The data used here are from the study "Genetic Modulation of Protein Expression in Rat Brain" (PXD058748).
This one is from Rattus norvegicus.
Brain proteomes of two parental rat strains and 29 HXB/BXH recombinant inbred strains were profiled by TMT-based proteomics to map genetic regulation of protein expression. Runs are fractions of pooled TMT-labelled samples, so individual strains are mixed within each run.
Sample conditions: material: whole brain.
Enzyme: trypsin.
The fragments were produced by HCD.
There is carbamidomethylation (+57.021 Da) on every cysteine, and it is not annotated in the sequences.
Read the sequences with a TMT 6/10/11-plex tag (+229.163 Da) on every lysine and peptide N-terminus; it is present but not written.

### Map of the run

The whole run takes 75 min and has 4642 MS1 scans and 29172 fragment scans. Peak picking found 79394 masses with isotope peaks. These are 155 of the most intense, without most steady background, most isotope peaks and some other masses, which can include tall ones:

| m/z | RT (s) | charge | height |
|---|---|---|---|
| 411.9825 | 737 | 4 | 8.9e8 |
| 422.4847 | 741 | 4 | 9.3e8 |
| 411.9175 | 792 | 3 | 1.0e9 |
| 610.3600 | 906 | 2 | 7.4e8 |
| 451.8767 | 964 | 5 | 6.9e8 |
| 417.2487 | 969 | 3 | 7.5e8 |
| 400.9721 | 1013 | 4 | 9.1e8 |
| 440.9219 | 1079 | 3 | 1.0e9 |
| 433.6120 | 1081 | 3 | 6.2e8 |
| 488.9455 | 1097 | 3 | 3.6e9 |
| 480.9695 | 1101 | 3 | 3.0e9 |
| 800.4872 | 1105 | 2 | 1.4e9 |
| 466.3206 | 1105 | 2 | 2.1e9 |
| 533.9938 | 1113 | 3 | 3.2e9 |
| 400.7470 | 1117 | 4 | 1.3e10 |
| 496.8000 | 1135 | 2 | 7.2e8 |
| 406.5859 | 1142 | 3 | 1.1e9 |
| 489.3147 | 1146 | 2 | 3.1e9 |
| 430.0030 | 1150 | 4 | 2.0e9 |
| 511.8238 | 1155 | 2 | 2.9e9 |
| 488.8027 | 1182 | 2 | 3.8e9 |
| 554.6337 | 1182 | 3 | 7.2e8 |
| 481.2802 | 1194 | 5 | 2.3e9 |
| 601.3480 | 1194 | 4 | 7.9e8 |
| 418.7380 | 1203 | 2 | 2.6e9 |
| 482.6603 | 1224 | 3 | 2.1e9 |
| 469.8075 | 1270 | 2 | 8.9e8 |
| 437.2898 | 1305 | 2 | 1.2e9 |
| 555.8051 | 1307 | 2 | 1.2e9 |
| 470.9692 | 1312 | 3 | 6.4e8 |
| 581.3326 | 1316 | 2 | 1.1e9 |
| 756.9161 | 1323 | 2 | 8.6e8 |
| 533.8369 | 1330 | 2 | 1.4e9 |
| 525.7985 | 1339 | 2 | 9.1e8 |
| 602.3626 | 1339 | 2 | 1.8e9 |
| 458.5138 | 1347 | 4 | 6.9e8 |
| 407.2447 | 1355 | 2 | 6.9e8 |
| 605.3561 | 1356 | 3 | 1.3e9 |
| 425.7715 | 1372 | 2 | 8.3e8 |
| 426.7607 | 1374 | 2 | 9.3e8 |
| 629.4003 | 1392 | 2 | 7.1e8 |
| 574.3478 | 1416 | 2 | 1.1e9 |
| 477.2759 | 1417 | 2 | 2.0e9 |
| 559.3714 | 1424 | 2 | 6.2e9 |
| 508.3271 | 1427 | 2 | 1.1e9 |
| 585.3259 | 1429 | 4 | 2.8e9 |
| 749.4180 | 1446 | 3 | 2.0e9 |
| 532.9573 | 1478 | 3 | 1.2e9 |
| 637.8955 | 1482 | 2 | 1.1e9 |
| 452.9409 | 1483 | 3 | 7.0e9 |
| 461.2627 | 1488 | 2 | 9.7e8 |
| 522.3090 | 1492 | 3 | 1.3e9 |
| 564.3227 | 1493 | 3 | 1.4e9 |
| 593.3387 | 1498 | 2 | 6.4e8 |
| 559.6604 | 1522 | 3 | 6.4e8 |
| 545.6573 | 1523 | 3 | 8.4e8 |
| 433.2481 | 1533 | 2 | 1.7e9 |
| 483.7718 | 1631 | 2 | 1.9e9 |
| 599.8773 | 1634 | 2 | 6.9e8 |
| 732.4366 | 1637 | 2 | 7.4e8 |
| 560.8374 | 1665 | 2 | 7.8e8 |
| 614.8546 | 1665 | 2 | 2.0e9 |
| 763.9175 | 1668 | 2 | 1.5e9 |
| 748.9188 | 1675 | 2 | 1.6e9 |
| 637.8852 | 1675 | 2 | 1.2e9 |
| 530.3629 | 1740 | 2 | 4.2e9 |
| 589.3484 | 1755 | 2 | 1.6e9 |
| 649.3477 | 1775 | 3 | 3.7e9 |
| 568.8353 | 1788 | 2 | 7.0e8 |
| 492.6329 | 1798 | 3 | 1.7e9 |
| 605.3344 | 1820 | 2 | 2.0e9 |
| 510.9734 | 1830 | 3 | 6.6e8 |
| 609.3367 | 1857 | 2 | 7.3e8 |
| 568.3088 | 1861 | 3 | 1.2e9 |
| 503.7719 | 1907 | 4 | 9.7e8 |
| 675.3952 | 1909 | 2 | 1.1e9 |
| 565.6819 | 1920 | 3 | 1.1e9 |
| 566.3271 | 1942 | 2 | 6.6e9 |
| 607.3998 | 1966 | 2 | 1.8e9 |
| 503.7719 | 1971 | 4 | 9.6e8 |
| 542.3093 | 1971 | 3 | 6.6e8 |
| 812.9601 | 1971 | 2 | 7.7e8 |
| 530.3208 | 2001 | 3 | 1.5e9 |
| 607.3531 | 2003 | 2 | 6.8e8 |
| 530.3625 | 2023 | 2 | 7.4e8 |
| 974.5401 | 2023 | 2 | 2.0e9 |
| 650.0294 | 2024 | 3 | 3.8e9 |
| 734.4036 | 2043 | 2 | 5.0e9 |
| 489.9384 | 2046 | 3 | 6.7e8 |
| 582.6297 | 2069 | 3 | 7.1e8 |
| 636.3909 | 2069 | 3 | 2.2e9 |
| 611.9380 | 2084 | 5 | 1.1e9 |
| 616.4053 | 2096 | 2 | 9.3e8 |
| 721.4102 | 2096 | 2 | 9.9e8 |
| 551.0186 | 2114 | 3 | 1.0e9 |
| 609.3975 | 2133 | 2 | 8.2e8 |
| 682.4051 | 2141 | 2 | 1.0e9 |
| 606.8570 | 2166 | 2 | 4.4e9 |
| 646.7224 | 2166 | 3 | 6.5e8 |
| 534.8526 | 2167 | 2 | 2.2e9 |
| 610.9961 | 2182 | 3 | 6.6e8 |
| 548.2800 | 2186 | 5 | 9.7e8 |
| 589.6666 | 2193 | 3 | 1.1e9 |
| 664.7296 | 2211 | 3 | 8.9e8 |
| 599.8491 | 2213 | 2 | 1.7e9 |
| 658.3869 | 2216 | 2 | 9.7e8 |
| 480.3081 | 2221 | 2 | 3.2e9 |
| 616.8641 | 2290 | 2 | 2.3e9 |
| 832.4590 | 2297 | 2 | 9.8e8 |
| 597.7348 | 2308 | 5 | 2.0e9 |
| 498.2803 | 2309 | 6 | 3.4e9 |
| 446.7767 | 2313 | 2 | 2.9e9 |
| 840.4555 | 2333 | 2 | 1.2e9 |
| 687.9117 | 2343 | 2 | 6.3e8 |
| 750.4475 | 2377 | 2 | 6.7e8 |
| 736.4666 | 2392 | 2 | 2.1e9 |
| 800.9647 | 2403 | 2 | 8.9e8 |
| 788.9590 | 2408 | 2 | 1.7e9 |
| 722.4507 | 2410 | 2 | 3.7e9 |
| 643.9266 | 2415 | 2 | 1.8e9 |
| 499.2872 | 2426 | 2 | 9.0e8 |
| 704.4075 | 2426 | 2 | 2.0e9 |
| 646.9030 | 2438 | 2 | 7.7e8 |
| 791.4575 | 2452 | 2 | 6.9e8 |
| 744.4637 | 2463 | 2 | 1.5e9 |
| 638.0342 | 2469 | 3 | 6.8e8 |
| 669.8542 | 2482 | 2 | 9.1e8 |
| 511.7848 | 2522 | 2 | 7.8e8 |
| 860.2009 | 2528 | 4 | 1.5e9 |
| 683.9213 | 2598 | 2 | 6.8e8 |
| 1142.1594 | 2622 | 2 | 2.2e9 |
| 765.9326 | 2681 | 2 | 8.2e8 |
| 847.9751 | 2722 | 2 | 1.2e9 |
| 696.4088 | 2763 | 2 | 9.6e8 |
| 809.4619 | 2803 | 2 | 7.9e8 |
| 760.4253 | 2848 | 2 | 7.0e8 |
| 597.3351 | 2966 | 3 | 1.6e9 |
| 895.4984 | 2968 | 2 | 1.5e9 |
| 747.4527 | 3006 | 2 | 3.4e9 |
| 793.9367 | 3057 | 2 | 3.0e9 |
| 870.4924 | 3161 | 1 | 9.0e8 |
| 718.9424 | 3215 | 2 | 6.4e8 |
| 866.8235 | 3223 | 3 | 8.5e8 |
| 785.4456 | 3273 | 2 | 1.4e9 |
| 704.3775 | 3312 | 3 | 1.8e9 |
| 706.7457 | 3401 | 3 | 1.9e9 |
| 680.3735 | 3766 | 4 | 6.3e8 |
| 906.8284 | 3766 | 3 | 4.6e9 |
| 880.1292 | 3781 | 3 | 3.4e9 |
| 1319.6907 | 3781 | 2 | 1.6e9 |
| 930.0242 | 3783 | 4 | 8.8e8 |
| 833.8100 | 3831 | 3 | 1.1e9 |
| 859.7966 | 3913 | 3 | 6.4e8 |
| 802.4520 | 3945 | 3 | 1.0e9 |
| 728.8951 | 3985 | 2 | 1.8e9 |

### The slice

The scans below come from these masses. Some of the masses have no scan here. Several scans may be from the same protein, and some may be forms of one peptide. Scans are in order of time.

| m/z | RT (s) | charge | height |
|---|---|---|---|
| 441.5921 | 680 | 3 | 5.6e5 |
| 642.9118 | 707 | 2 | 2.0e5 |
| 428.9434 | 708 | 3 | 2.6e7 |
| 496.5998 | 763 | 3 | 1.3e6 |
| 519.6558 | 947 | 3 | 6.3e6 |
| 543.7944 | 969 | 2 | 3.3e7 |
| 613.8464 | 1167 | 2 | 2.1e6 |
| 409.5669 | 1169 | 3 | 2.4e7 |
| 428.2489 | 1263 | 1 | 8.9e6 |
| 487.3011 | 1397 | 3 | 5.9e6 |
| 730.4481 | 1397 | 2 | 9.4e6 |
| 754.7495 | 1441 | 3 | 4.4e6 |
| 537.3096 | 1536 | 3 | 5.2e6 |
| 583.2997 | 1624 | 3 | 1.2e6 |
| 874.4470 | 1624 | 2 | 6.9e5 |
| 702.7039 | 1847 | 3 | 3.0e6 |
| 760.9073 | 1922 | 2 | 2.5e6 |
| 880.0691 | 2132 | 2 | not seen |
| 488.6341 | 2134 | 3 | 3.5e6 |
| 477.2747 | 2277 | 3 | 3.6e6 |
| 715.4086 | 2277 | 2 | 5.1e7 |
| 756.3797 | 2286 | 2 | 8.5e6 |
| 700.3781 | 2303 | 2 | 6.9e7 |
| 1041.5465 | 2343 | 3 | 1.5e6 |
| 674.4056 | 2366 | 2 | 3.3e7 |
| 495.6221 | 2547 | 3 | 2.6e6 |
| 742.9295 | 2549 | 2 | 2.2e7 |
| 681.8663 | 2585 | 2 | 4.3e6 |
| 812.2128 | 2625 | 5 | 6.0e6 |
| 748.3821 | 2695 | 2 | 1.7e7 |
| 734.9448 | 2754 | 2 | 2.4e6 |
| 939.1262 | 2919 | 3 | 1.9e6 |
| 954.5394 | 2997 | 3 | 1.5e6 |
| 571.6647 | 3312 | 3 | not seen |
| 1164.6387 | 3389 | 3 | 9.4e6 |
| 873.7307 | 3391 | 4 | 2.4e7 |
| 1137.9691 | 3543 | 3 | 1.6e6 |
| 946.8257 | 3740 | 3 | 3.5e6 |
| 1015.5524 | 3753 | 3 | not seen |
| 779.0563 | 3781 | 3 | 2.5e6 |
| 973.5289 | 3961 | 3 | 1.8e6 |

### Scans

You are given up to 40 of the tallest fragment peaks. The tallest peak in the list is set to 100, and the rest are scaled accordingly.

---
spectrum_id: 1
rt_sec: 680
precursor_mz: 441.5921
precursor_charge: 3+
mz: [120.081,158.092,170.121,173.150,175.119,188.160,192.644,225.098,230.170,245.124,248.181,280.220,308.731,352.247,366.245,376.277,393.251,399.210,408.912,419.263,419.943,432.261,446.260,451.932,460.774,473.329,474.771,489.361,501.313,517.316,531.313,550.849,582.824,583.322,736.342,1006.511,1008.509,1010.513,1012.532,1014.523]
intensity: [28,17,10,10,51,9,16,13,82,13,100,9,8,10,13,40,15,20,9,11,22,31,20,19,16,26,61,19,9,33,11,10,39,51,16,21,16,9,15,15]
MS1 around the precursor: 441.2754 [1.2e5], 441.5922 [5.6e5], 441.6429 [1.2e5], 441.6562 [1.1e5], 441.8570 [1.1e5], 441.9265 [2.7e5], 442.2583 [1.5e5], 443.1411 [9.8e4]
Suggested sequence: KGSCGLSR (confidence 99%)
Source protein: Glutamine--fructose-6-phosphate aminotransferase [isomerizing] 1 (Gfpt1, P82808)
Interpreted peaks: y1-NH3+ 158.092, y1+ 175.119, whole tag 230.170, y2-NH3+ 245.124, b3++ 366.245, y4+ 432.261, b4++ 446.260, b5++ 474.771, b6++ 531.313, y7+ 736.342

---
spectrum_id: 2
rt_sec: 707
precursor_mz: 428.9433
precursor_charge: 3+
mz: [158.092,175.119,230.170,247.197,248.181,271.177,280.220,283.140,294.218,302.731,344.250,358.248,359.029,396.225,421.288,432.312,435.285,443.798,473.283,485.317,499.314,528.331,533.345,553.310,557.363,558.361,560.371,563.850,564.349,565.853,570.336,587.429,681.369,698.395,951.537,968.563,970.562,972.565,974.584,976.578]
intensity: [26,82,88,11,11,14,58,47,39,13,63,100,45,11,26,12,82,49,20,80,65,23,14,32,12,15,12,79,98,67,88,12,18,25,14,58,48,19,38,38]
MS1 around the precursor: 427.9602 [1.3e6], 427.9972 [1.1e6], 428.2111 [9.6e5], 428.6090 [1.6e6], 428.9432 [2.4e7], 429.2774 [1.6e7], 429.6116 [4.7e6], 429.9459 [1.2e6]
Suggested sequence: KQPGQLR (confidence 99%)
Source protein: Protein LZIC (Lzic, Q5PQN7)
Interpreted peaks: y1-NH3+ 158.092, y1+ 175.119, whole tag 230.170, y2-NH3+ 271.177, internal QPG 283.140, b1++ 294.218, b2++ 358.248, internal PGQL 396.225, b4++ 435.285, y4+ 473.283, b5++ 499.314, y5-NH3+ 553.310, y5+ 570.336, b1+ 587.429, y6-NH3+ 681.369, y6+ 698.395

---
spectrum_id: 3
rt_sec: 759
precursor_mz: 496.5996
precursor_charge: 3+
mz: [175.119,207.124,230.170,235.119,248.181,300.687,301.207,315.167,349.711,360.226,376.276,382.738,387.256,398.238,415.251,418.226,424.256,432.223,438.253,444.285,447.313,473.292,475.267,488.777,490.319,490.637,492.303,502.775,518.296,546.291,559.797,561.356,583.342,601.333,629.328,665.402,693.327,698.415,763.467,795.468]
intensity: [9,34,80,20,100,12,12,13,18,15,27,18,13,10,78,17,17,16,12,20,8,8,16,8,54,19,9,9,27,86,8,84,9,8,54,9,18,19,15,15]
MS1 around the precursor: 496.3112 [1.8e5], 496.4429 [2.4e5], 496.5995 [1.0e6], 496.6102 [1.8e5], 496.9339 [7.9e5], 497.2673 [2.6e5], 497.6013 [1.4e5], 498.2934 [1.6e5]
Suggested sequence: ANMM(+15.99)PHANK (confidence 99%)
Source protein: Apolipoprotein A-IV (Apoa4, P02651)
Interpreted peaks: internal PH-CO 207.124, whole tag 230.170, internal PH 235.119, b1+ 301.207, y4++ 349.711, y1+ 376.276, a2+ 387.256, y5++ 398.238, b2+ 415.251, y2-NH3+ 473.292, parent-CH4SO+++ 475.267, y2+ 490.319, a3+ 518.296, b3+ 546.291, y3+ 561.356, b4-CH4SO+ 629.328, b4+ 693.327, y4+ 698.415, y5+ 795.468

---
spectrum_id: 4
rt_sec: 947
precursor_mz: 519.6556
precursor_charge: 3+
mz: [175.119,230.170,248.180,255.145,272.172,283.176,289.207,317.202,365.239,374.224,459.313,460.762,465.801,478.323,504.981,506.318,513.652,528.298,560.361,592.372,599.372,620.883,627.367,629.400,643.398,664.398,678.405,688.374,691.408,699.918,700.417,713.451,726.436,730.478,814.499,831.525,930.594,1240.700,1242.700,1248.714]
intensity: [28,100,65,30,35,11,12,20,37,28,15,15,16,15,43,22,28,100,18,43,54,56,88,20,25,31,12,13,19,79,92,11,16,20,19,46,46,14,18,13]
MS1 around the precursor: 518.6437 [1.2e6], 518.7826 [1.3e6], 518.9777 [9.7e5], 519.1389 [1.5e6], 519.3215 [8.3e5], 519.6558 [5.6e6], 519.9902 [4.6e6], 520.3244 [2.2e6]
Suggested sequence: SGPGVVTTKPR (confidence 99%)
Source protein: Microtubule-associated protein 1S (Map1s, P0C5W1)
Interpreted peaks: y1+ 175.119, whole tag 230.170, y2-NH3+ 255.145, y2+ 272.172, a1+ 289.207, b1+ 317.202, b2+ 374.224, internal TK 459.313, y6++ 465.801, parent-H2O+++ 513.652, b4+ 528.298, internal TTK 560.361, y9++ 592.372, a5+ 599.372, y10++ 620.883, b5+ 627.367, b9++ 643.398, y4-NH3+ 713.451, b6+ 726.436, y4+ 730.478, y5-NH3+ 814.499, y5+ 831.525, y6+ 930.594

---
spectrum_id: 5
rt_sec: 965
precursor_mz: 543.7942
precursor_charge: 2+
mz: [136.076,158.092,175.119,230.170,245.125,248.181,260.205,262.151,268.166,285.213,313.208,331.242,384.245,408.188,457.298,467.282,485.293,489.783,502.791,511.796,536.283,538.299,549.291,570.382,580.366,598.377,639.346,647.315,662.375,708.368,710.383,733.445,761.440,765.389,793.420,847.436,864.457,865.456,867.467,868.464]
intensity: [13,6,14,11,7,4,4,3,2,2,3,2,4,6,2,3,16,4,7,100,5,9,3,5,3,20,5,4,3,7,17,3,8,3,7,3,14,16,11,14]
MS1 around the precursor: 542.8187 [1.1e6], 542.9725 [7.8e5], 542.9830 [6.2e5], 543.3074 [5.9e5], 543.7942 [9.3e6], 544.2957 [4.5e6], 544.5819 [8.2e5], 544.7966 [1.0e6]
Suggested sequence: M(+15.99)ATLYSR (confidence 99%)
Source protein: Prostaglandin-H2 D-isomerase (Ptgds, P22057)
Interpreted peaks: imm. Y 136.076, y1-NH3+ 158.092, y1+ 175.119, whole tag 230.170, y2-NH3+ 245.125, y2+ 262.151, b2-CH4SO+ 384.245, y3-NH3+ 408.188, b3-CH4SO+ 485.293, parent-CH4SO++ 511.796, y4+ 538.299, b3+ 549.291, b4-CH4SO+ 598.377, y5+ 639.346, b4+ 662.375, y6+ 710.383, b5-CH4SO+ 761.440

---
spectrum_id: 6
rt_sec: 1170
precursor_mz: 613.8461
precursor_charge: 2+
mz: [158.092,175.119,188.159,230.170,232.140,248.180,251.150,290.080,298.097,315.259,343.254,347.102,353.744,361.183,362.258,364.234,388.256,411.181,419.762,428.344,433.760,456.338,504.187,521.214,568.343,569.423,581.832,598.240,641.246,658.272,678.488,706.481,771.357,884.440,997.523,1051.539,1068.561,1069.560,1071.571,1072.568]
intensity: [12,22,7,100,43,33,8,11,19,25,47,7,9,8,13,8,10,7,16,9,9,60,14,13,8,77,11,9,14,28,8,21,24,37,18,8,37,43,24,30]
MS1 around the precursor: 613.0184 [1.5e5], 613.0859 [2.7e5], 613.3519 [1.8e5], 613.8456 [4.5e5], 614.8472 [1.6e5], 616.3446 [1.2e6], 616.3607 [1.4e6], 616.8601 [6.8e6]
Suggested sequence: LLLHCEGR (confidence 99%)
Source protein: Cell adhesion molecule 3 (Cadm3, Q1WIM3)
Interpreted peaks: y1-NH3+ 158.092, y1+ 175.119, whole tag 230.170, y2+ 232.140, internal LH 251.150, internal CE 290.080, internal HC 298.097, a1+ 315.259, b1+ 343.254, internal CEG 347.102, b4++ 353.744, y3+ 361.183, internal LLH 364.234, internal LHC 411.181, a2+ 428.344, b5++ 433.760, b2+ 456.338, y4-NH3+ 504.187, y4+ 521.214, b3+ 569.423, y5-NH3+ 641.246, y5+ 658.272, a4+ 678.488, b4+ 706.481, y6+ 771.357, y7+ 884.440

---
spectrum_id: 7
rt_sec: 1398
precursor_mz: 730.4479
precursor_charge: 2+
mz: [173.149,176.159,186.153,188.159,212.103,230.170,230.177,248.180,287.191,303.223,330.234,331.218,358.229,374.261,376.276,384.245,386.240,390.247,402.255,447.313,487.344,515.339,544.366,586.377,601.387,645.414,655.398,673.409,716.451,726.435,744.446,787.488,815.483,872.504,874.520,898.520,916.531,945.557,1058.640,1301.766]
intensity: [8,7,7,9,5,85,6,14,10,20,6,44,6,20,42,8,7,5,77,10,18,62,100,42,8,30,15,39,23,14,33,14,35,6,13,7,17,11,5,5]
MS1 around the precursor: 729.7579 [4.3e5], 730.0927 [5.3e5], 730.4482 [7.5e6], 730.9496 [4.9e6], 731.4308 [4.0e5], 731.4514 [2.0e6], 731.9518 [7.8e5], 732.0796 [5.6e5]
Suggested sequence: TALASAATPAK (confidence 99%)
Source protein: Formin 2 (Fmn2, A0A8I6AUE2)
Interpreted peaks: whole tag 230.170, a1+ 303.223, b1+ 331.218, a2+ 374.261, y1+ 376.276, b2-H2O+ 384.245, b2+ 402.255, y2+ 447.313, a3+ 487.344, b3+ 515.339, y3+ 544.366, b4+ 586.377, y4+ 645.414, b5-H2O+ 655.398, b5+ 673.409, y5+ 716.451, b6-H2O+ 726.435, b6+ 744.446, y6+ 787.488, b7+ 815.483, y7+ 874.520, b8-H2O+ 898.520, b8+ 916.531, y8+ 945.557, y9+ 1058.640

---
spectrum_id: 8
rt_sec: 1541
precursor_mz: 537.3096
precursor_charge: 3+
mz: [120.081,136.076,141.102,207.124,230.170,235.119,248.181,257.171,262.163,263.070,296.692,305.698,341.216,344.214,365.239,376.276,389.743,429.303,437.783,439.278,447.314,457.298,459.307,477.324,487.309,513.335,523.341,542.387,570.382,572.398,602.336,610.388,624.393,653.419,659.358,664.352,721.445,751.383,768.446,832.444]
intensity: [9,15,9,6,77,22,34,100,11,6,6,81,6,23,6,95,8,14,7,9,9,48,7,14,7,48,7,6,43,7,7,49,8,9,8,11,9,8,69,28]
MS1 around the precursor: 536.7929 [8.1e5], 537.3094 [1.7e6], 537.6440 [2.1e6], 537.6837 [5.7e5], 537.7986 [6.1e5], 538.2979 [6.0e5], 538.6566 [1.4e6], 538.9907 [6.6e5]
Suggested sequence: NLLM(+15.99)DPAPHK (confidence 99%)
Source protein: Microtubule-associated protein 1S (Map1s, P0C5W1)
Interpreted peaks: internal PH-CO 207.124, whole tag 230.170, internal PH 235.119, y2++ 257.171, internal M(+15.99)D 263.070, y3++ 305.698, y4++ 341.216, b1+ 344.214, y1+ 376.276, y5++ 389.743, a2+ 429.303, b2+ 457.298, y2+ 513.335, a3+ 542.387, b3+ 570.382, y3+ 610.388, b4-CH4SO+ 653.419, b5-CH4SO+ 768.446, b5+ 832.444

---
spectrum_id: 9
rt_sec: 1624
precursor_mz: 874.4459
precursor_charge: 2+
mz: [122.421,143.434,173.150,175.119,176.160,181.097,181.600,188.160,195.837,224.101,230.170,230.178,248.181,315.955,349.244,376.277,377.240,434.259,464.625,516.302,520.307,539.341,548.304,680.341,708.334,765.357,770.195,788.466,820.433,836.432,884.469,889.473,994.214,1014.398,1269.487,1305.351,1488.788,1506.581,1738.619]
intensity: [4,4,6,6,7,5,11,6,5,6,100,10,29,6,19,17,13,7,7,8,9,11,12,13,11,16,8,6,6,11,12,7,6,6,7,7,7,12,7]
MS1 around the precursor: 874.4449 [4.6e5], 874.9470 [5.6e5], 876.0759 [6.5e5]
Suggested sequence: FGNCGVSGSNYK (confidence 99%)
Source protein: ADAM metallopeptidase domain 9 (Adam9, A0ABK0LPS1)
Interpreted peaks: whole tag 230.170, a1+ 349.244, y1+ 376.277, b1+ 377.240, b2+ 434.259, a3+ 520.307, y2+ 539.341, b3+ 548.304, a4+ 680.341, b4+ 708.334, b5+ 765.357, y6+ 884.469

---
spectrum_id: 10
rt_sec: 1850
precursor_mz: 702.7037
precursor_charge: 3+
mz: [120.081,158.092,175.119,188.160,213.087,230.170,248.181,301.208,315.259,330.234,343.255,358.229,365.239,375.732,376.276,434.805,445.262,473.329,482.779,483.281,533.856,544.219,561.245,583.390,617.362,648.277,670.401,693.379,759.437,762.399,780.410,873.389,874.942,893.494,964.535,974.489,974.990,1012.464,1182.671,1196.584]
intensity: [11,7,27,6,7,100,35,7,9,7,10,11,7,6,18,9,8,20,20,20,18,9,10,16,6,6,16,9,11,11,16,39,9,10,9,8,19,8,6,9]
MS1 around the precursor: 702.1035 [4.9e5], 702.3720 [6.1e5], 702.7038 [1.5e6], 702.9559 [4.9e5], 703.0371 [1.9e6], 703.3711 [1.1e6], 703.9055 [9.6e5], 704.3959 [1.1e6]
Suggested sequence: QSFTSLALRPQSPCER (confidence 99%)
Source protein: Isoform 2 of Ankyrin-3 (Ank3, O70511-2) (or a close relative)
Interpreted peaks: imm. F 120.081, y1-NH3+ 158.092, y1+ 175.119, whole tag 230.170, a1+ 330.234, b1+ 358.229, b2+ 445.262, y4-NH3+ 544.219, y4+ 561.245, b9++ 617.362, y5+ 648.277, b4+ 693.379, b5-H2O+ 762.399, b5+ 780.410, y7+ 873.389, y15++ 874.942, b6+ 893.494, b7+ 964.535, y8-NH3+ 1012.464, y10-NH3+ 1196.584

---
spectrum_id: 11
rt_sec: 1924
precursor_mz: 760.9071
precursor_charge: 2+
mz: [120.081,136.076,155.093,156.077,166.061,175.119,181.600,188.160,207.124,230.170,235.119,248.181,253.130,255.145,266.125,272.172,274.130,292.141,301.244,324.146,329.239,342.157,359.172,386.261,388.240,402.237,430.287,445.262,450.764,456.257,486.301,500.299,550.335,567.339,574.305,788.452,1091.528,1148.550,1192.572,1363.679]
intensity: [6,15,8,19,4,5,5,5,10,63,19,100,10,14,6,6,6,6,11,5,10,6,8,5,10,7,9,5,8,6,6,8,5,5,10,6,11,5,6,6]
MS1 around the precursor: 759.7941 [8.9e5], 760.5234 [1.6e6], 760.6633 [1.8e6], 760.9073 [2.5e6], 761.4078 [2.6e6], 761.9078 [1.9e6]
Suggested sequence: VTPFNYNPSPR (confidence 99%)
Source protein: Adenomatous polyposis coli protein (Apc, P70478)
Interpreted peaks: imm. F 120.081, imm. Y 136.076, y1+ 175.119, whole tag 230.170, y2-NH3+ 255.145, y2+ 272.172, a1+ 301.244, b1+ 329.239, internal PFN 359.172, b2+ 430.287, y4+ 456.257, b5+ 788.452, y9+ 1091.528, y10+ 1192.572

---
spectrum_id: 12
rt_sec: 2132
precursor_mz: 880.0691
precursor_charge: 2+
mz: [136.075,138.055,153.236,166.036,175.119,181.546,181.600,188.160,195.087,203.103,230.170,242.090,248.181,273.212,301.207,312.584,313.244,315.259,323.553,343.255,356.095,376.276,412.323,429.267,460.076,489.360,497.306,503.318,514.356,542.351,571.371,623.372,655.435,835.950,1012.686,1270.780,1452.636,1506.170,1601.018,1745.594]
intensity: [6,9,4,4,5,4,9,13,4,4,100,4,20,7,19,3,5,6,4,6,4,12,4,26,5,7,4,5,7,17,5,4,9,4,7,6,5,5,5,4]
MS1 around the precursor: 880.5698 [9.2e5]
Suggested sequence: AQLLKEELK (confidence 99%)
Source protein: Prostaglandin-H2 D-isomerase (Ptgds, P22057)
Interpreted peaks: whole tag 230.170, a1+ 273.212, b1+ 301.207, y1+ 376.276, b2+ 429.267, y2+ 489.360, a3+ 514.356, b3+ 542.351, b6++ 571.371, b4+ 655.435, b5+ 1012.686, b7+ 1270.780

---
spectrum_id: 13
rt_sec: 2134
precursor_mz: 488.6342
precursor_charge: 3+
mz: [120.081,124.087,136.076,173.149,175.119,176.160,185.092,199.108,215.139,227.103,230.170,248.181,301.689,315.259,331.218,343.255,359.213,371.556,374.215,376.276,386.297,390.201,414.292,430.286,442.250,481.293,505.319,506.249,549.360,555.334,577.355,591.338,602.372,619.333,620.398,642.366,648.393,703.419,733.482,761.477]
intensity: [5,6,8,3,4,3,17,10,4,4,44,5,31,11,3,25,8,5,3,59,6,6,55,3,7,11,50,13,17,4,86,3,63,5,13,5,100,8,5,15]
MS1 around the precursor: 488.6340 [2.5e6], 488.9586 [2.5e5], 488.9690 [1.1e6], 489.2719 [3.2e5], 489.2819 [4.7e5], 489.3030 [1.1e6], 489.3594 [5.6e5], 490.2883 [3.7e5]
Suggested sequence: LAYAITPEK (confidence 99%)
Source protein: Sodium-dependent dopamine transporter (Slc6a3, P23977)
Interpreted peaks: imm. Y 136.076, internal TP 199.108, internal IT 215.139, internal PE 227.103, whole tag 230.170, y3++ 301.689, a1+ 315.259, b1+ 343.255, y1+ 376.276, a2+ 386.297, b2+ 414.292, y2+ 505.319, a3+ 549.360, b3+ 577.355, y3+ 602.372, a4+ 620.398, b4+ 648.393, y4+ 703.419, a5+ 733.482, b5+ 761.477

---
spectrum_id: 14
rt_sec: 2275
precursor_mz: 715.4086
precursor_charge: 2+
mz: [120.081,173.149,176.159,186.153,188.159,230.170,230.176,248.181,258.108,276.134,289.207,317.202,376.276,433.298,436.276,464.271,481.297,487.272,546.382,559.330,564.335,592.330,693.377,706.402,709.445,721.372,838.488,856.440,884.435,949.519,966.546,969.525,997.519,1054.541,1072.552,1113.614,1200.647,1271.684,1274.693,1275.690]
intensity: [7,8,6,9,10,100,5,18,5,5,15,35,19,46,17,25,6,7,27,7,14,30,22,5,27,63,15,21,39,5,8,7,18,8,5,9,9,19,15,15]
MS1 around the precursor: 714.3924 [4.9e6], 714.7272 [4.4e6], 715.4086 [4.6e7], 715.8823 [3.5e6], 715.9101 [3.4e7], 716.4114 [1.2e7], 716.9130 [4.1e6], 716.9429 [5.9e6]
Suggested sequence: SFQEYLGK (confidence 99%)
Source protein: Guanine nucleotide-binding protein-like 1 (Gnl1, Q6MG06)
Interpreted peaks: imm. F 120.081, whole tag 230.170, internal QE 258.108, internal FQ 276.134, a1+ 289.207, b1+ 317.202, y1+ 376.276, y2+ 433.298, a2+ 436.276, b2+ 464.271, y3+ 546.382, a3+ 564.335, b3+ 592.330, a4+ 693.377, parent-H2O++ 706.402, y4+ 709.445, b4+ 721.372, y5+ 838.488, a5+ 856.440, b5+ 884.435, y6-NH3+ 949.519, y6+ 966.546, a6+ 969.525, b6+ 997.519, b7+ 1054.541, y7+ 1113.614

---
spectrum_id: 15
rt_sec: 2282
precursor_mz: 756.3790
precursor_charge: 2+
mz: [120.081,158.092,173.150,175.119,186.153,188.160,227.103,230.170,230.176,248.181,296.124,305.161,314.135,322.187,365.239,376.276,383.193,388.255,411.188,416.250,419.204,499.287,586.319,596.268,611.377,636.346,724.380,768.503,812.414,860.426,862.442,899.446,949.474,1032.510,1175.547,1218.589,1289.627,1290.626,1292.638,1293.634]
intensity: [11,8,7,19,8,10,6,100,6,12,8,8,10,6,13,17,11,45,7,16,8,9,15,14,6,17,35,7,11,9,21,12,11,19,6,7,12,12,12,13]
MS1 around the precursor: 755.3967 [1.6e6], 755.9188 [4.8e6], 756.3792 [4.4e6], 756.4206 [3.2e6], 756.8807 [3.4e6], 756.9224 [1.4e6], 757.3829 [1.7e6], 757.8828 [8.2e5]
Suggested sequence: WM(+15.99)SPESINFR (confidence 99%)
Source protein: Protein-tyrosine kinase 2-beta (Ptk2b, P70600)
Interpreted peaks: imm. F 120.081, y1-NH3+ 158.092, y1+ 175.119, whole tag 230.170, internal SPE-H2O 296.124, y2-NH3+ 305.161, internal SPE 314.135, y2+ 322.187, a1+ 388.255, b1+ 416.250, y3-NH3+ 419.204, b2-CH4SO+ 499.287, b3-CH4SO+ 586.319, y5+ 636.346, parent-CH4SO++ 724.380, b5-CH4SO+ 812.414, y7+ 862.442, b6-CH4SO+ 899.446, y8+ 949.474, y9-CH4SO+ 1032.510

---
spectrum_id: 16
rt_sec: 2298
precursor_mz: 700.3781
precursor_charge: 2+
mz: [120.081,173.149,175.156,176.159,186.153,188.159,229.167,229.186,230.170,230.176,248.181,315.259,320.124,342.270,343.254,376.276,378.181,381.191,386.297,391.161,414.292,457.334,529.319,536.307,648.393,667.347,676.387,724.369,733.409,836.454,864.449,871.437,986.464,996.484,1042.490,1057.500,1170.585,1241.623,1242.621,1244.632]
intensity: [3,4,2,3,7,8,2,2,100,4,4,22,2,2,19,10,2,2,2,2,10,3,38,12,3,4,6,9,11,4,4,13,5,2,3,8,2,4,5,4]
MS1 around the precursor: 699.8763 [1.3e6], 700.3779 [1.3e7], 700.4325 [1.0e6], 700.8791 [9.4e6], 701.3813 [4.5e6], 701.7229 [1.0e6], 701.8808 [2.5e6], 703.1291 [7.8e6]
Suggested sequence: IADFGMCK (confidence 60%); else LADFGMCK (confidence 35%)
I/L variants: identical fragment masses.
Source protein: Protein kinase C delta type (Prkcd, P09215) (or a close relative)
Interpreted peaks under the best match: imm. F 120.081, whole tag 230.170, a1+ 315.259, internal DFG 320.124, b1+ 343.254, y1+ 376.276, a2+ 386.297, internal ADFG 391.161, b2+ 414.292, b3+ 529.319, y2+ 536.307, a4+ 648.393, y3+ 667.347, b4+ 676.387, y4+ 724.369, b5+ 733.409, a6+ 836.454, b6+ 864.449, y5+ 871.437, y6+ 986.464, y7+ 1057.500

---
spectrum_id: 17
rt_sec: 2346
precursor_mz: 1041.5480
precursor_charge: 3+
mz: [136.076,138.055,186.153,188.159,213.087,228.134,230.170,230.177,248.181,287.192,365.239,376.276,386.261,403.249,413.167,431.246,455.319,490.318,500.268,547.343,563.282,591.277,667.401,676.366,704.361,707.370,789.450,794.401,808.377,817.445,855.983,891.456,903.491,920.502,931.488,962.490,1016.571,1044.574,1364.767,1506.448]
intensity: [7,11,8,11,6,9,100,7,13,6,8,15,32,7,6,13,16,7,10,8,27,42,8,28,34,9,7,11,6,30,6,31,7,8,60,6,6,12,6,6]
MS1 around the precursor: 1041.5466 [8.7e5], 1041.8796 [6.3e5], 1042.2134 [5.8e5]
Suggested sequence: GGSCLLNIPKPDEAYSAPSCGNK (confidence 99%)
Source protein: ADAM metallopeptidase domain 9 (Adam9, A0ABK0LPS1)
Interpreted peaks: imm. Y 136.076, internal PD 213.087, internal LN 228.134, whole tag 230.170, b1+ 287.192, y1+ 376.276, a3+ 403.249, internal PDEA 413.167, b3+ 431.246, internal PK 455.319, y2+ 490.318, y3+ 547.343, a4+ 563.282, b4+ 591.277, internal PKPD 667.401, a5+ 676.366, b5+ 704.361, y4+ 707.370, a6+ 789.450, y5+ 794.401, b6+ 817.445, b12++ 855.983, y6+ 891.456, a7+ 903.491, b13++ 920.502, b7+ 931.488, y7+ 962.490, a8+ 1016.571, b8+ 1044.574

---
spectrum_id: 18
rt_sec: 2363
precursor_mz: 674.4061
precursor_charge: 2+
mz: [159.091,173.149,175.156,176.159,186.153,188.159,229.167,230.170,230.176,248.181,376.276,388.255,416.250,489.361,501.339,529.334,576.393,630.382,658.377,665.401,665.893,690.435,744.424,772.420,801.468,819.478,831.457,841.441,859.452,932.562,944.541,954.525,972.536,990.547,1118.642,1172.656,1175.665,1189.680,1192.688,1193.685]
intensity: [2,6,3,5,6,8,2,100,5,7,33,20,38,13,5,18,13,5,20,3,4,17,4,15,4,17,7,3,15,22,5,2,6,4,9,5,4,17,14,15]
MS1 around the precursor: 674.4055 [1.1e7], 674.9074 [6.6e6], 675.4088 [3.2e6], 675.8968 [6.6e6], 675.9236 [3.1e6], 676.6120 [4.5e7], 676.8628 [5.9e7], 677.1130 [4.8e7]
Suggested sequence: WLENSLK (confidence 99%)
Source protein: Transportin 3 (Tnpo3, D4AAM0)
Interpreted peaks: imm. W 159.091, whole tag 230.170, y1+ 376.276, a1+ 388.255, b1+ 416.250, y2+ 489.361, a2+ 501.339, b2+ 529.334, y3+ 576.393, a3+ 630.382, b3+ 658.377, parent-H2O++ 665.401, parent-NH3++ 665.893, y4+ 690.435, a4+ 744.424, b4+ 772.420, y5-H2O+ 801.468, y5+ 819.478, a5+ 831.457, b5-H2O+ 841.441, b5+ 859.452, y6+ 932.562, a6+ 944.541, b6-H2O+ 954.525, b6+ 972.536

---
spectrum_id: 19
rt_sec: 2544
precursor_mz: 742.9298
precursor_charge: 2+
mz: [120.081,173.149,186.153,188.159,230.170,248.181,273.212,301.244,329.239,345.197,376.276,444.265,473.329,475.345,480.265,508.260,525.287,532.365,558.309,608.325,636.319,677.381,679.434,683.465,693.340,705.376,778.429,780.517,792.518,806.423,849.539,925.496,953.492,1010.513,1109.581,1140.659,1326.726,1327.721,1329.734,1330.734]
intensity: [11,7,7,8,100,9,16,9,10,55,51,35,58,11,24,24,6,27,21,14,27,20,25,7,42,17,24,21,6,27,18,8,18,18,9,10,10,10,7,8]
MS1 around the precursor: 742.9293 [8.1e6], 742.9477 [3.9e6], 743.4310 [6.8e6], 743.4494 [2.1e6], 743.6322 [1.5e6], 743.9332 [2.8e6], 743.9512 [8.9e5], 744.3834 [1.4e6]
Suggested sequence: DYQGLFGVK (confidence 99%)
Source protein: Actin-binding LIM protein 1 (Ablim1, A0A8I5Y6A1)
Interpreted peaks: imm. F 120.081, whole tag 230.170, b1+ 345.197, y1+ 376.276, y2+ 475.345, a2+ 480.265, b2+ 508.260, y3+ 532.365, a3+ 608.325, b3+ 636.319, y4+ 679.434, b4+ 693.340, a5+ 778.429, y5+ 792.518, b5+ 806.423, y6+ 849.539, a6+ 925.496, b6+ 953.492, b7+ 1010.513, b8+ 1109.581, y8+ 1140.659

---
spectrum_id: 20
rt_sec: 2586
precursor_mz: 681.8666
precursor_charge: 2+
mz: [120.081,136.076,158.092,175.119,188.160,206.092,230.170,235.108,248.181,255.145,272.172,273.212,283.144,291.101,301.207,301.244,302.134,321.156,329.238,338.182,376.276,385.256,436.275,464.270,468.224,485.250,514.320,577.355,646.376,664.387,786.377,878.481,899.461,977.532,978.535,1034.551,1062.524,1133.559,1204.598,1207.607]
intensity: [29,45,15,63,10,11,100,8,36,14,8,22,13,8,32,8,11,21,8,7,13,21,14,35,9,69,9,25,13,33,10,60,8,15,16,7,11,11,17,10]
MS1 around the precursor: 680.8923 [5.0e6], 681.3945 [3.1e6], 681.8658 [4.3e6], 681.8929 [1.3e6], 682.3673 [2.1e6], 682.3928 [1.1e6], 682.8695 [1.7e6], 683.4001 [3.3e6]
Suggested sequence: AYLSVDFYR (confidence 99%)
Source protein: Sodium-dependent dopamine transporter (Slc6a3, P23977)
Interpreted peaks: imm. F 120.081, imm. Y 136.076, y1-NH3+ 158.092, y1+ 175.119, whole tag 230.170, a1+ 273.212, b1+ 301.207, internal SVD 302.134, y2-NH3+ 321.156, y2+ 338.182, a2+ 436.275, b2+ 464.270, y3-NH3+ 468.224, y3+ 485.250, b3+ 577.355, b4-H2O+ 646.376, b4+ 664.387, y6+ 786.377, b6+ 878.481, y7+ 899.461, y8+ 1062.524

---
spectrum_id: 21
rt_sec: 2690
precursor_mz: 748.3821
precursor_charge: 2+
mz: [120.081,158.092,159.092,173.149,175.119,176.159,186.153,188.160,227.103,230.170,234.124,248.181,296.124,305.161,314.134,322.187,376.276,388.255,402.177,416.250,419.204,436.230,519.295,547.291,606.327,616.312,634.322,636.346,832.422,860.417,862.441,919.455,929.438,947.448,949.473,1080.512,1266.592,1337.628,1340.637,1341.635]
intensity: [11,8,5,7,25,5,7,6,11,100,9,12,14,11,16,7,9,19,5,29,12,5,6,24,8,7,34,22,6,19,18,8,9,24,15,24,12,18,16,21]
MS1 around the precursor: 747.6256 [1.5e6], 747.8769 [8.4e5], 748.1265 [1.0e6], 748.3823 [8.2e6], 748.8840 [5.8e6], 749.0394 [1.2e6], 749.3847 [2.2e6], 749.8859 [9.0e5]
Compared with scan 15, this peptide measures about 15.99 Da lighter. Recurring here: scan 15's b1+, y1+, y2+, y5+, y7+ and y8+.
Suggested sequence: WMSPESINFR (confidence 99%)
Source protein: Protein-tyrosine kinase 2-beta (Ptk2b, P70600)
Interpreted peaks: imm. F 120.081, y1-NH3+ 158.092, imm. W 159.092, y1+ 175.119, internal PE 227.103, whole tag 230.170, internal SPE-H2O 296.124, y2-NH3+ 305.161, internal SPE 314.134, y2+ 322.187, a1+ 388.255, b1+ 416.250, y3-NH3+ 419.204, y3+ 436.230, a2+ 519.295, b2+ 547.291, a3+ 606.327, b3-H2O+ 616.312, b3+ 634.322, y5+ 636.346, a5+ 832.422, b5+ 860.417, y7+ 862.441, a6+ 919.455, b6-H2O+ 929.438, b6+ 947.448, y8+ 949.473, y9+ 1080.512

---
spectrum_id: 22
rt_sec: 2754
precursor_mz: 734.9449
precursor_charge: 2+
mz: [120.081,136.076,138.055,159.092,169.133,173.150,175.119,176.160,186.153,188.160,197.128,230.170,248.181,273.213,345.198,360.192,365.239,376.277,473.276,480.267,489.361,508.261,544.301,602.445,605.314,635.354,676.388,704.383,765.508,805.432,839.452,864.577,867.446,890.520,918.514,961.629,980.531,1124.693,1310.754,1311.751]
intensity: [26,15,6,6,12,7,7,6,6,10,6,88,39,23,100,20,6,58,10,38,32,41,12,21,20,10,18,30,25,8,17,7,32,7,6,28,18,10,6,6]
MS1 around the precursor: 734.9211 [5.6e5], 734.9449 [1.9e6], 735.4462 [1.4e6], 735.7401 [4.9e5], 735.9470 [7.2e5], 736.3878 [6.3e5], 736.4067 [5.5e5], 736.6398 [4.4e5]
Suggested sequence: DYPVYLLK (confidence 99%)
Source protein: Conserved oligomeric Golgi complex subunit 3 (Cog3, A0ABK0LEZ8)
Interpreted peaks: imm. Y 136.076, internal PV-CO 169.133, internal PV 197.128, whole tag 230.170, b1+ 345.198, internal YPV 360.192, y1+ 376.277, internal PVYL 473.276, a2+ 480.267, y2+ 489.361, b2+ 508.261, y3+ 602.445, b3+ 605.314, a4+ 676.388, b4+ 704.383, y4+ 765.508, a5+ 839.452, y5+ 864.577, b5+ 867.446, y6+ 961.629, b6+ 980.531, y7+ 1124.693

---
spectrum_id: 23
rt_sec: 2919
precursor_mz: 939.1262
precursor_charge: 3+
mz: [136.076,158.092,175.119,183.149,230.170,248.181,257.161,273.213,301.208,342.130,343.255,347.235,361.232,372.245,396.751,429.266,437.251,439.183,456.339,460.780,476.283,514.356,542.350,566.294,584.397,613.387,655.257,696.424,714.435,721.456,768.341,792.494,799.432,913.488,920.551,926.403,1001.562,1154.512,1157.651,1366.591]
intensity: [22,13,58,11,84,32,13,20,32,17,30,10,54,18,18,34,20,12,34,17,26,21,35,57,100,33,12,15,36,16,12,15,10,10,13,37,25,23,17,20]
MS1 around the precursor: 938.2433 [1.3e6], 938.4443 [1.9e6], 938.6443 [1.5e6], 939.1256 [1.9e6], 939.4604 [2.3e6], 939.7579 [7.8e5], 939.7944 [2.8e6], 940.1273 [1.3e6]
Suggested sequence: AAGLATM(+15.99)ISTMRPDIDNMDEYVR (confidence 55%); else AAGLATMISTM(+15.99)RPDIDNMDEYVR (confidence 45%)
The peaks do not settle the modification site.
Source protein: Splicing factor 3B subunit 1 (Sf3b1, G3V7T6)
Interpreted peaks under the best match: imm. Y 136.076, y1-NH3+ 158.092, y1+ 175.119, whole tag 230.170, y2-NH3+ 257.161, a1+ 273.213, b1+ 301.208, b2+ 372.245, b3+ 429.266, y3+ 437.251, a4+ 514.356, b4+ 542.350, y4+ 566.294, b5+ 613.387, b6-H2O+ 696.424, b6+ 714.435, y7+ 926.403, y9+ 1154.512, y11+ 1366.591

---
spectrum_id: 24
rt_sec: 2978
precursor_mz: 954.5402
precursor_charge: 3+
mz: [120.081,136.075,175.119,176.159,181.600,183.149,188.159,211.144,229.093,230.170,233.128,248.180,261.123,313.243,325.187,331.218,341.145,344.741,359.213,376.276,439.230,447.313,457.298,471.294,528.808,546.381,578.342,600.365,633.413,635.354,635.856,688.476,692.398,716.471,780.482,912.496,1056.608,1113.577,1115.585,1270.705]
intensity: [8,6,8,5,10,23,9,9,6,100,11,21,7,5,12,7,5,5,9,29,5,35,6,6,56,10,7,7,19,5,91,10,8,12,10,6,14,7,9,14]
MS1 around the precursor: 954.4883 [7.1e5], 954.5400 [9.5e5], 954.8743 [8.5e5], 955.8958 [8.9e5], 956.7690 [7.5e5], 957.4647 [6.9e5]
Suggested sequence: EKPQDVDLPYPLNNFSVAK (confidence 99%)
Source protein: RAC-gamma serine/threonine-protein kinase (Akt3, Q63484)
Interpreted peaks: imm. F 120.081, imm. Y 136.075, internal LP-CO 183.149, internal LP 211.144, internal NN 229.093, whole tag 230.170, internal PY-CO 233.128, internal PY 261.123, internal PLN 325.187, a1+ 331.218, internal PQD 341.145, b1+ 359.213, y1+ 376.276, internal PLNN 439.230, y2+ 447.313, b4++ 471.294, b5++ 528.808, y3+ 546.381, b6++ 578.342, y4+ 633.413, b7++ 635.856, a2+ 688.476, b8++ 692.398, b2+ 716.471, y5+ 780.482, b5+ 1056.608, b7+ 1270.705

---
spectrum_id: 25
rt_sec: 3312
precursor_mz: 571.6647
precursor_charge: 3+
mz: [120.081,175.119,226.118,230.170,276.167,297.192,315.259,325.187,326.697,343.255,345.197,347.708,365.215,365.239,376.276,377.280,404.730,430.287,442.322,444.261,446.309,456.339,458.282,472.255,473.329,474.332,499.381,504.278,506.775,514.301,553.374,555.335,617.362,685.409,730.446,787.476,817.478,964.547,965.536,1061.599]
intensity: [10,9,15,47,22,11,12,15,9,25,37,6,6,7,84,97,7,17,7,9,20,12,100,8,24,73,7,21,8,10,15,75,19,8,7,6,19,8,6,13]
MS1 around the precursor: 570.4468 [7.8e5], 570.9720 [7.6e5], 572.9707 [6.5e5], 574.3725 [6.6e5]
Suggested sequence: LDPPPFSLIVETR (confidence 99%)
Source protein: Synaptojanin-1 (Synj1, Q62910)
Interpreted peaks: imm. F 120.081, y1+ 175.119, whole tag 230.170, y2+ 276.167, a1+ 315.259, b1+ 343.255, a2+ 430.287, b2+ 458.282, y4+ 504.278, b3+ 555.335, y5+ 617.362, y6+ 730.446, y7+ 817.478, y8+ 964.547, b7-H2O+ 965.536, y9+ 1061.599

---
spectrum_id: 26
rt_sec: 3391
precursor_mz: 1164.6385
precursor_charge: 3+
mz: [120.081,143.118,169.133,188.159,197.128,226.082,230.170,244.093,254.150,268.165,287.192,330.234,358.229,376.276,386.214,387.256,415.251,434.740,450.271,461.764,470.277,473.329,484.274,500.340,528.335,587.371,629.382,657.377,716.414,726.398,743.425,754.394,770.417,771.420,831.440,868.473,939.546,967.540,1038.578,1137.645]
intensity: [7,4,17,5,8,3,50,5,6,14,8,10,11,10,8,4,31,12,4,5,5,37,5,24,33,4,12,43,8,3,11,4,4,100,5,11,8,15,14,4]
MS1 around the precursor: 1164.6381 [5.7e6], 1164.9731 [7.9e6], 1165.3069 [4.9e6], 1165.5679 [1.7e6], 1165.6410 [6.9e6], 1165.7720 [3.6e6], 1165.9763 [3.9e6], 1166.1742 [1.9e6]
Suggested sequence: GAGLENPVAVTIFFGANDSTLKDENPK (confidence 99%)
Source protein: Isoamyl acetate-hydrolyzing esterase 1 homolog (Iah1, Q711G3)
Interpreted peaks: imm. F 120.081, internal PV-CO 169.133, internal PV 197.128, internal EN-H2O 226.082, whole tag 230.170, internal EN 244.093, internal PVA 268.165, b1+ 287.192, a2+ 330.234, b2+ 358.229, y1+ 376.276, a3+ 387.256, b3+ 415.251, y2+ 473.329, a4+ 500.340, b4+ 528.335, y3+ 587.371, a5+ 629.382, b5+ 657.377, y4+ 716.414, a6+ 743.425, b6-NH3+ 754.394, b6+ 771.420, y5+ 831.440, b7+ 868.473, a8+ 939.546, b8+ 967.540, b9+ 1038.578, b10+ 1137.645

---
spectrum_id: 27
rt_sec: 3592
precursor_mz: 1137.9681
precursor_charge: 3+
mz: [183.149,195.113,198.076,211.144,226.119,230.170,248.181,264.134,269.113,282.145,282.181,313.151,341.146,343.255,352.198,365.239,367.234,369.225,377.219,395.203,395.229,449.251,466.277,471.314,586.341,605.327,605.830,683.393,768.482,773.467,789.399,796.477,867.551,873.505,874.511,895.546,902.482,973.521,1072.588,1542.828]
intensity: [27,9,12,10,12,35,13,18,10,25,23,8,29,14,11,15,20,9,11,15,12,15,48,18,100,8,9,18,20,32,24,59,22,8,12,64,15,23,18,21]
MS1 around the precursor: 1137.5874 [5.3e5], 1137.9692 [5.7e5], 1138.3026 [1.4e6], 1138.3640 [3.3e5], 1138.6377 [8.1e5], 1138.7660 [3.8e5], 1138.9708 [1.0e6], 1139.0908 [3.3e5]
Suggested sequence: LQDPLVPIAAPMPPSIPQSNLETPPLPPPR (confidence 90%)
Source protein: Synaptojanin-1 (Synj1, Q62910)
Interpreted peaks: internal PL-CO 183.149, internal PP 195.113, internal PL 211.144, internal PQ 226.119, whole tag 230.170, internal PPS-H2O 264.134, internal PPS 282.145, internal PIA 282.181, internal PQS 313.151, internal QDP 341.146, b1+ 343.255, y3-NH3+ 352.198, y3+ 369.225, internal PPSI 395.229, y4-NH3+ 449.251, y4+ 466.277, b2+ 471.314, b3+ 586.341, b4+ 683.393, a5+ 768.482, y7+ 773.467, b5+ 796.477, a6+ 867.551, y8+ 874.511, b6+ 895.546, y14+ 1542.828

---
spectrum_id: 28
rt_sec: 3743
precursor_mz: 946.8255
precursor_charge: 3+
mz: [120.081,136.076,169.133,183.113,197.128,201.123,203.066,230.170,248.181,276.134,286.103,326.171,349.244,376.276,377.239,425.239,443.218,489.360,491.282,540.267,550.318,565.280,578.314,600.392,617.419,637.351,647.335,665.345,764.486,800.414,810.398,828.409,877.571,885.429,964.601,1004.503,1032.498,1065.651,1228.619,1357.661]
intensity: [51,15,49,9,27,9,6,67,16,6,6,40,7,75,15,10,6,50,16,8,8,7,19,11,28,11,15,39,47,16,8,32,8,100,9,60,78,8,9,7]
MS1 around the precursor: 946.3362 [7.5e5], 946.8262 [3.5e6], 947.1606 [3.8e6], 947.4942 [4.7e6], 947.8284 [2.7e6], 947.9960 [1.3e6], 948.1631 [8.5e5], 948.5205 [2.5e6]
Suggested sequence: FNSSYGFPVEVDSDTSIFQLK (confidence 99%)
Source protein: E3 ubiquitin-protein ligase parkin (Prkn, Q9JK66)
Interpreted peaks: imm. F 120.081, imm. Y 136.076, internal PV-CO 169.133, internal SI-H2O 183.113, internal PV 197.128, internal SI 201.123, internal DS 203.066, whole tag 230.170, internal FQ 276.134, internal PVE 326.171, a1+ 349.244, y1+ 376.276, b1+ 377.239, internal PVEV 425.239, y2+ 489.360, b2+ 491.282, internal PVEVD 540.267, a3+ 550.318, b3+ 578.314, y3-NH3+ 600.392, y3+ 617.419, a4+ 637.351, b4-H2O+ 647.335, b4+ 665.345, y4+ 764.486, a5+ 800.414, b5-H2O+ 810.398, b5+ 828.409, y5+ 877.571, b6+ 885.429, y6+ 964.601, a7+ 1004.503, b7+ 1032.498, y7+ 1065.651, b9+ 1228.619, b10+ 1357.661

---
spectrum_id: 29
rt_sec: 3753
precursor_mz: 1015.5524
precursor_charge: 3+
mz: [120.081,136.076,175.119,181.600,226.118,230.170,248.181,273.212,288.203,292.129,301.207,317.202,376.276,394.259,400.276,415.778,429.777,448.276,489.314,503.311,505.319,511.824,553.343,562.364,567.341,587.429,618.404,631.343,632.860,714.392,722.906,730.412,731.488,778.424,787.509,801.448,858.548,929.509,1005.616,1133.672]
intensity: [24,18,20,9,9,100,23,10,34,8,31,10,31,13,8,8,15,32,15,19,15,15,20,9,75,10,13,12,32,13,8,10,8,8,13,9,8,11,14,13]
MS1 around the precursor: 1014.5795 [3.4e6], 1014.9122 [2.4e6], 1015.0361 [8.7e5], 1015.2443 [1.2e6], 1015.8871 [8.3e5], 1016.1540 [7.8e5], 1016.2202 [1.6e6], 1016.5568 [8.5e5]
Suggested sequence: KAEAFQMYQEAAQLDMLLEK (confidence 99%)
Source protein: Flotillin-1 (Flot1, Q9Z1E1)
Interpreted peaks: imm. F 120.081, imm. Y 136.076, whole tag 230.170, internal YQ 292.129, y1+ 376.276, b3++ 394.259, b4++ 429.777, b5++ 503.311, y2+ 505.319, b6++ 567.341, b1+ 587.429, y3+ 618.404, b7++ 632.860, b8++ 714.392, y4+ 731.488, b9++ 778.424, b3+ 787.509, b4+ 858.548, b5+ 1005.616, b6+ 1133.672

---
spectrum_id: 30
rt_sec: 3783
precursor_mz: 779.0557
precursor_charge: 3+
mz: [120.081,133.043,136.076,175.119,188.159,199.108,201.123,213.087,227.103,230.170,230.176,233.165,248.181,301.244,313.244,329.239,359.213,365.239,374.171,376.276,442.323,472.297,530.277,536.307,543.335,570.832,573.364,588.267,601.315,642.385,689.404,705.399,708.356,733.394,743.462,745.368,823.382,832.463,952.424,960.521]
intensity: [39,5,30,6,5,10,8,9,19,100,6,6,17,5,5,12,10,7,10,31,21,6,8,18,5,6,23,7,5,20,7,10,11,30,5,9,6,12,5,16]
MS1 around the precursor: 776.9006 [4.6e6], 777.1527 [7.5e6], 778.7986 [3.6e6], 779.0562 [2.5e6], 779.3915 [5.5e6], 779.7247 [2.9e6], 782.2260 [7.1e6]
Suggested sequence: VLMCVQYFLEDGDCK (confidence 99%)
Source protein: Protein kinase C delta type (Prkcd, P09215)
Interpreted peaks: imm. F 120.081, imm. C(cam) 133.043, imm. Y 136.076, whole tag 230.170, a1+ 301.244, b1+ 329.239, y1+ 376.276, b2+ 442.323, y2+ 536.307, b3+ 573.364, a4+ 705.399, y4+ 708.356, b4+ 733.394, y5+ 823.382, b5+ 832.463, y6+ 952.424, b6+ 960.521

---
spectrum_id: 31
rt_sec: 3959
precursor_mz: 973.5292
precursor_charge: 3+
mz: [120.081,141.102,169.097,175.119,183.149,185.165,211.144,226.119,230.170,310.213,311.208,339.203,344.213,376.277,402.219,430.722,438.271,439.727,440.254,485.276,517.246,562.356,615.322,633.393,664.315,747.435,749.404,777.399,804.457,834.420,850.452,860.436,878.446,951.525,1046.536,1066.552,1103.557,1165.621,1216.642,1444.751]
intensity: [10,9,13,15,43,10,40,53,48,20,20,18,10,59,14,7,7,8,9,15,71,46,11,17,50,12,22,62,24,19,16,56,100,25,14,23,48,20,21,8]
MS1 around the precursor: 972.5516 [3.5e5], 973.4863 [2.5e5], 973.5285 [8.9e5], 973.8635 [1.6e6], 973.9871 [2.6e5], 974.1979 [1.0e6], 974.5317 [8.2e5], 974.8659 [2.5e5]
Suggested sequence: GDDFLTPAGLVEPLVVDFGNAWK (confidence 99%)
Source protein: von Willebrand factor (Vwf, F1M957)
Interpreted peaks: imm. F 120.081, internal PA-CO 141.102, internal PA 169.097, internal PL-CO 183.149, internal PL 211.144, internal PAG 226.119, whole tag 230.170, internal PLV 310.213, internal PAGL 339.203, y1+ 376.277, b2+ 402.219, internal PAGLV 438.271, b3+ 517.246, y2+ 562.356, y3+ 633.393, b4+ 664.315, y4+ 747.435, a5+ 749.404, b5+ 777.399, y5+ 804.457, a6+ 850.452, b6-H2O+ 860.436, b6+ 878.446, y6+ 951.525, b8+ 1046.536, y7+ 1066.552, b9+ 1103.557, y8+ 1165.621, b10+ 1216.642, b12+ 1444.751

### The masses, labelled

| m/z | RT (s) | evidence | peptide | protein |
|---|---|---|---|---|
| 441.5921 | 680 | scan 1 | KGSCGLSR | Gfpt1 |
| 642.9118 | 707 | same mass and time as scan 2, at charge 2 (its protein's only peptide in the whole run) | KQPGQLR | Lzic (rests on one peptide) |
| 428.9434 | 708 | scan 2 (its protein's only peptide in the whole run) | KQPGQLR | Lzic (rests on one peptide) |
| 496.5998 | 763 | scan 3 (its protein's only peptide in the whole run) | ANMM(+15.99)PHANK | Apoa4 (rests on one peptide) |
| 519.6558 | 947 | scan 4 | SGPGVVTTKPR | Map1s |
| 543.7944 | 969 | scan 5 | M(+15.99)ATLYSR | Ptgds |
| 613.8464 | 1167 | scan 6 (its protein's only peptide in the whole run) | LLLHCEGR | Cadm3 (rests on one peptide) |
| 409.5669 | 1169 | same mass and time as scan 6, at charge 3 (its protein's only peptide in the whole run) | LLLHCEGR | Cadm3 (rests on one peptide) |
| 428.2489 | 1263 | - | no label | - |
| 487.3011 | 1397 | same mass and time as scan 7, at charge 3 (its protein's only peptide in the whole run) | TALASAATPAK | Fmn2 (rests on one peptide) |
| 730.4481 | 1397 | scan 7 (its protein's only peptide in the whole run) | TALASAATPAK | Fmn2 (rests on one peptide) |
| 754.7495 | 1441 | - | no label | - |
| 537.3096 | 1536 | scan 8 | NLLM(+15.99)DPAPHK | Map1s |
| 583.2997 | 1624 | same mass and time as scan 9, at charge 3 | FGNCGVSGSNYK | Adam9 |
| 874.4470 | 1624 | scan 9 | FGNCGVSGSNYK | Adam9 |
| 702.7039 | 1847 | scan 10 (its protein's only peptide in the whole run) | QSFTSLALRPQSPCER | Ank3 (or a close relative) (rests on one peptide) |
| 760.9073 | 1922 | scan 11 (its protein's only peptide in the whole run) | VTPFNYNPSPR | Apc (rests on one peptide) |
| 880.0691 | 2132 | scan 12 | AQLLKEELK | Ptgds |
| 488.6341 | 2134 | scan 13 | LAYAITPEK | Slc6a3 |
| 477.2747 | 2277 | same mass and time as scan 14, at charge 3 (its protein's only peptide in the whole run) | SFQEYLGK | Gnl1 (rests on one peptide) |
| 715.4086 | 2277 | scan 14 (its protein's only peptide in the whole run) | SFQEYLGK | Gnl1 (rests on one peptide) |
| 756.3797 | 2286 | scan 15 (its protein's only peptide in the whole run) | WM(+15.99)SPESINFR | Ptk2b (rests on one peptide) |
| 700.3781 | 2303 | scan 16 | IADFGMCK (I or L uncertain) | Prkcd (or a close relative) |
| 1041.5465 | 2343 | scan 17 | GGSCLLNIPKPDEAYSAPSCGNK | Adam9 |
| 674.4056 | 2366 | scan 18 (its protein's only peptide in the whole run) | WLENSLK | Tnpo3 (rests on one peptide) |
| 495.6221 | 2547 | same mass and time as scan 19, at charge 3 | DYQGLFGVK | Ablim1 |
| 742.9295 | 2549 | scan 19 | DYQGLFGVK | Ablim1 |
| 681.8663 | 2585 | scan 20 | AYLSVDFYR | Slc6a3 |
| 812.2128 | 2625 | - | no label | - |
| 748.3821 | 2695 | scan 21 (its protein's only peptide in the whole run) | WMSPESINFR | Ptk2b (rests on one peptide) |
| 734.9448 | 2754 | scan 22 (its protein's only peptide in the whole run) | DYPVYLLK | Cog3 (rests on one peptide) |
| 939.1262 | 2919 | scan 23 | AAGLATM(+15.99)ISTMRPDIDNMDEYVR (site uncertain) | Sf3b1 |
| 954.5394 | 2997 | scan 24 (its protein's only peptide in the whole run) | EKPQDVDLPYPLNNFSVAK | Akt3 (rests on one peptide) |
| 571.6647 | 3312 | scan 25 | LDPPPFSLIVETR | Synj1 |
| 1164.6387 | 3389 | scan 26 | GAGLENPVAVTIFFGANDSTLKDENPK | Iah1 |
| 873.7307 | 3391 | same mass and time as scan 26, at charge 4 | GAGLENPVAVTIFFGANDSTLKDENPK | Iah1 |
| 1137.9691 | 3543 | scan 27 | LQDPLVPIAAPMPPSIPQSNLETPPLPPPR | Synj1 |
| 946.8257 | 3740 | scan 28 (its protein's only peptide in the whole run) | FNSSYGFPVEVDSDTSIFQLK | Prkn (rests on one peptide) |
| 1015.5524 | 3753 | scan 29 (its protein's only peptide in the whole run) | KAEAFQMYQEAAQLDMLLEK | Flot1 (rests on one peptide) |
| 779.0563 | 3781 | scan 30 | VLMCVQYFLEDGDCK | Prkcd |
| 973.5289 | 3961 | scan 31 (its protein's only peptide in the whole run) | GDDFLTPAGLVEPLVVDFGNAWK | Vwf (rests on one peptide) |

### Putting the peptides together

- Scans 4 and 8: 2 peptides of Microtubule-associated protein 1S (Map1s, P0C5W1). These scans cover residues 107-116 and 519-529 of its 972 residues.
- Scans 5 and 12: 2 peptides of Prostaglandin-H2 D-isomerase (Ptgds, P22057). These scans cover residues 145-160 of its 189 residues.
- Scans 9 and 17: 2 peptides of ADAM metallopeptidase domain 9 (Adam9, A0ABK0LPS1). These scans cover residues 398-420 and 550-561 of its 853 residues.
- Scans 13 and 20: 2 peptides of Sodium-dependent dopamine transporter (Slc6a3, P23977). These scans cover residues 295-303 and 590-598 of its 619 residues.
- Scans 16 and 30: 2 peptides of Protein kinase C delta type (Prkcd, P09215). These scans cover residues 114-128 and 487-494 of its 673 residues. 1 of the peptides could also come from a close relative.
- Scans 25 and 27: 2 peptides of Synaptojanin-1 (Synj1, Q62910). These scans cover residues 13-25 and 1257-1286 of its 1574 residues.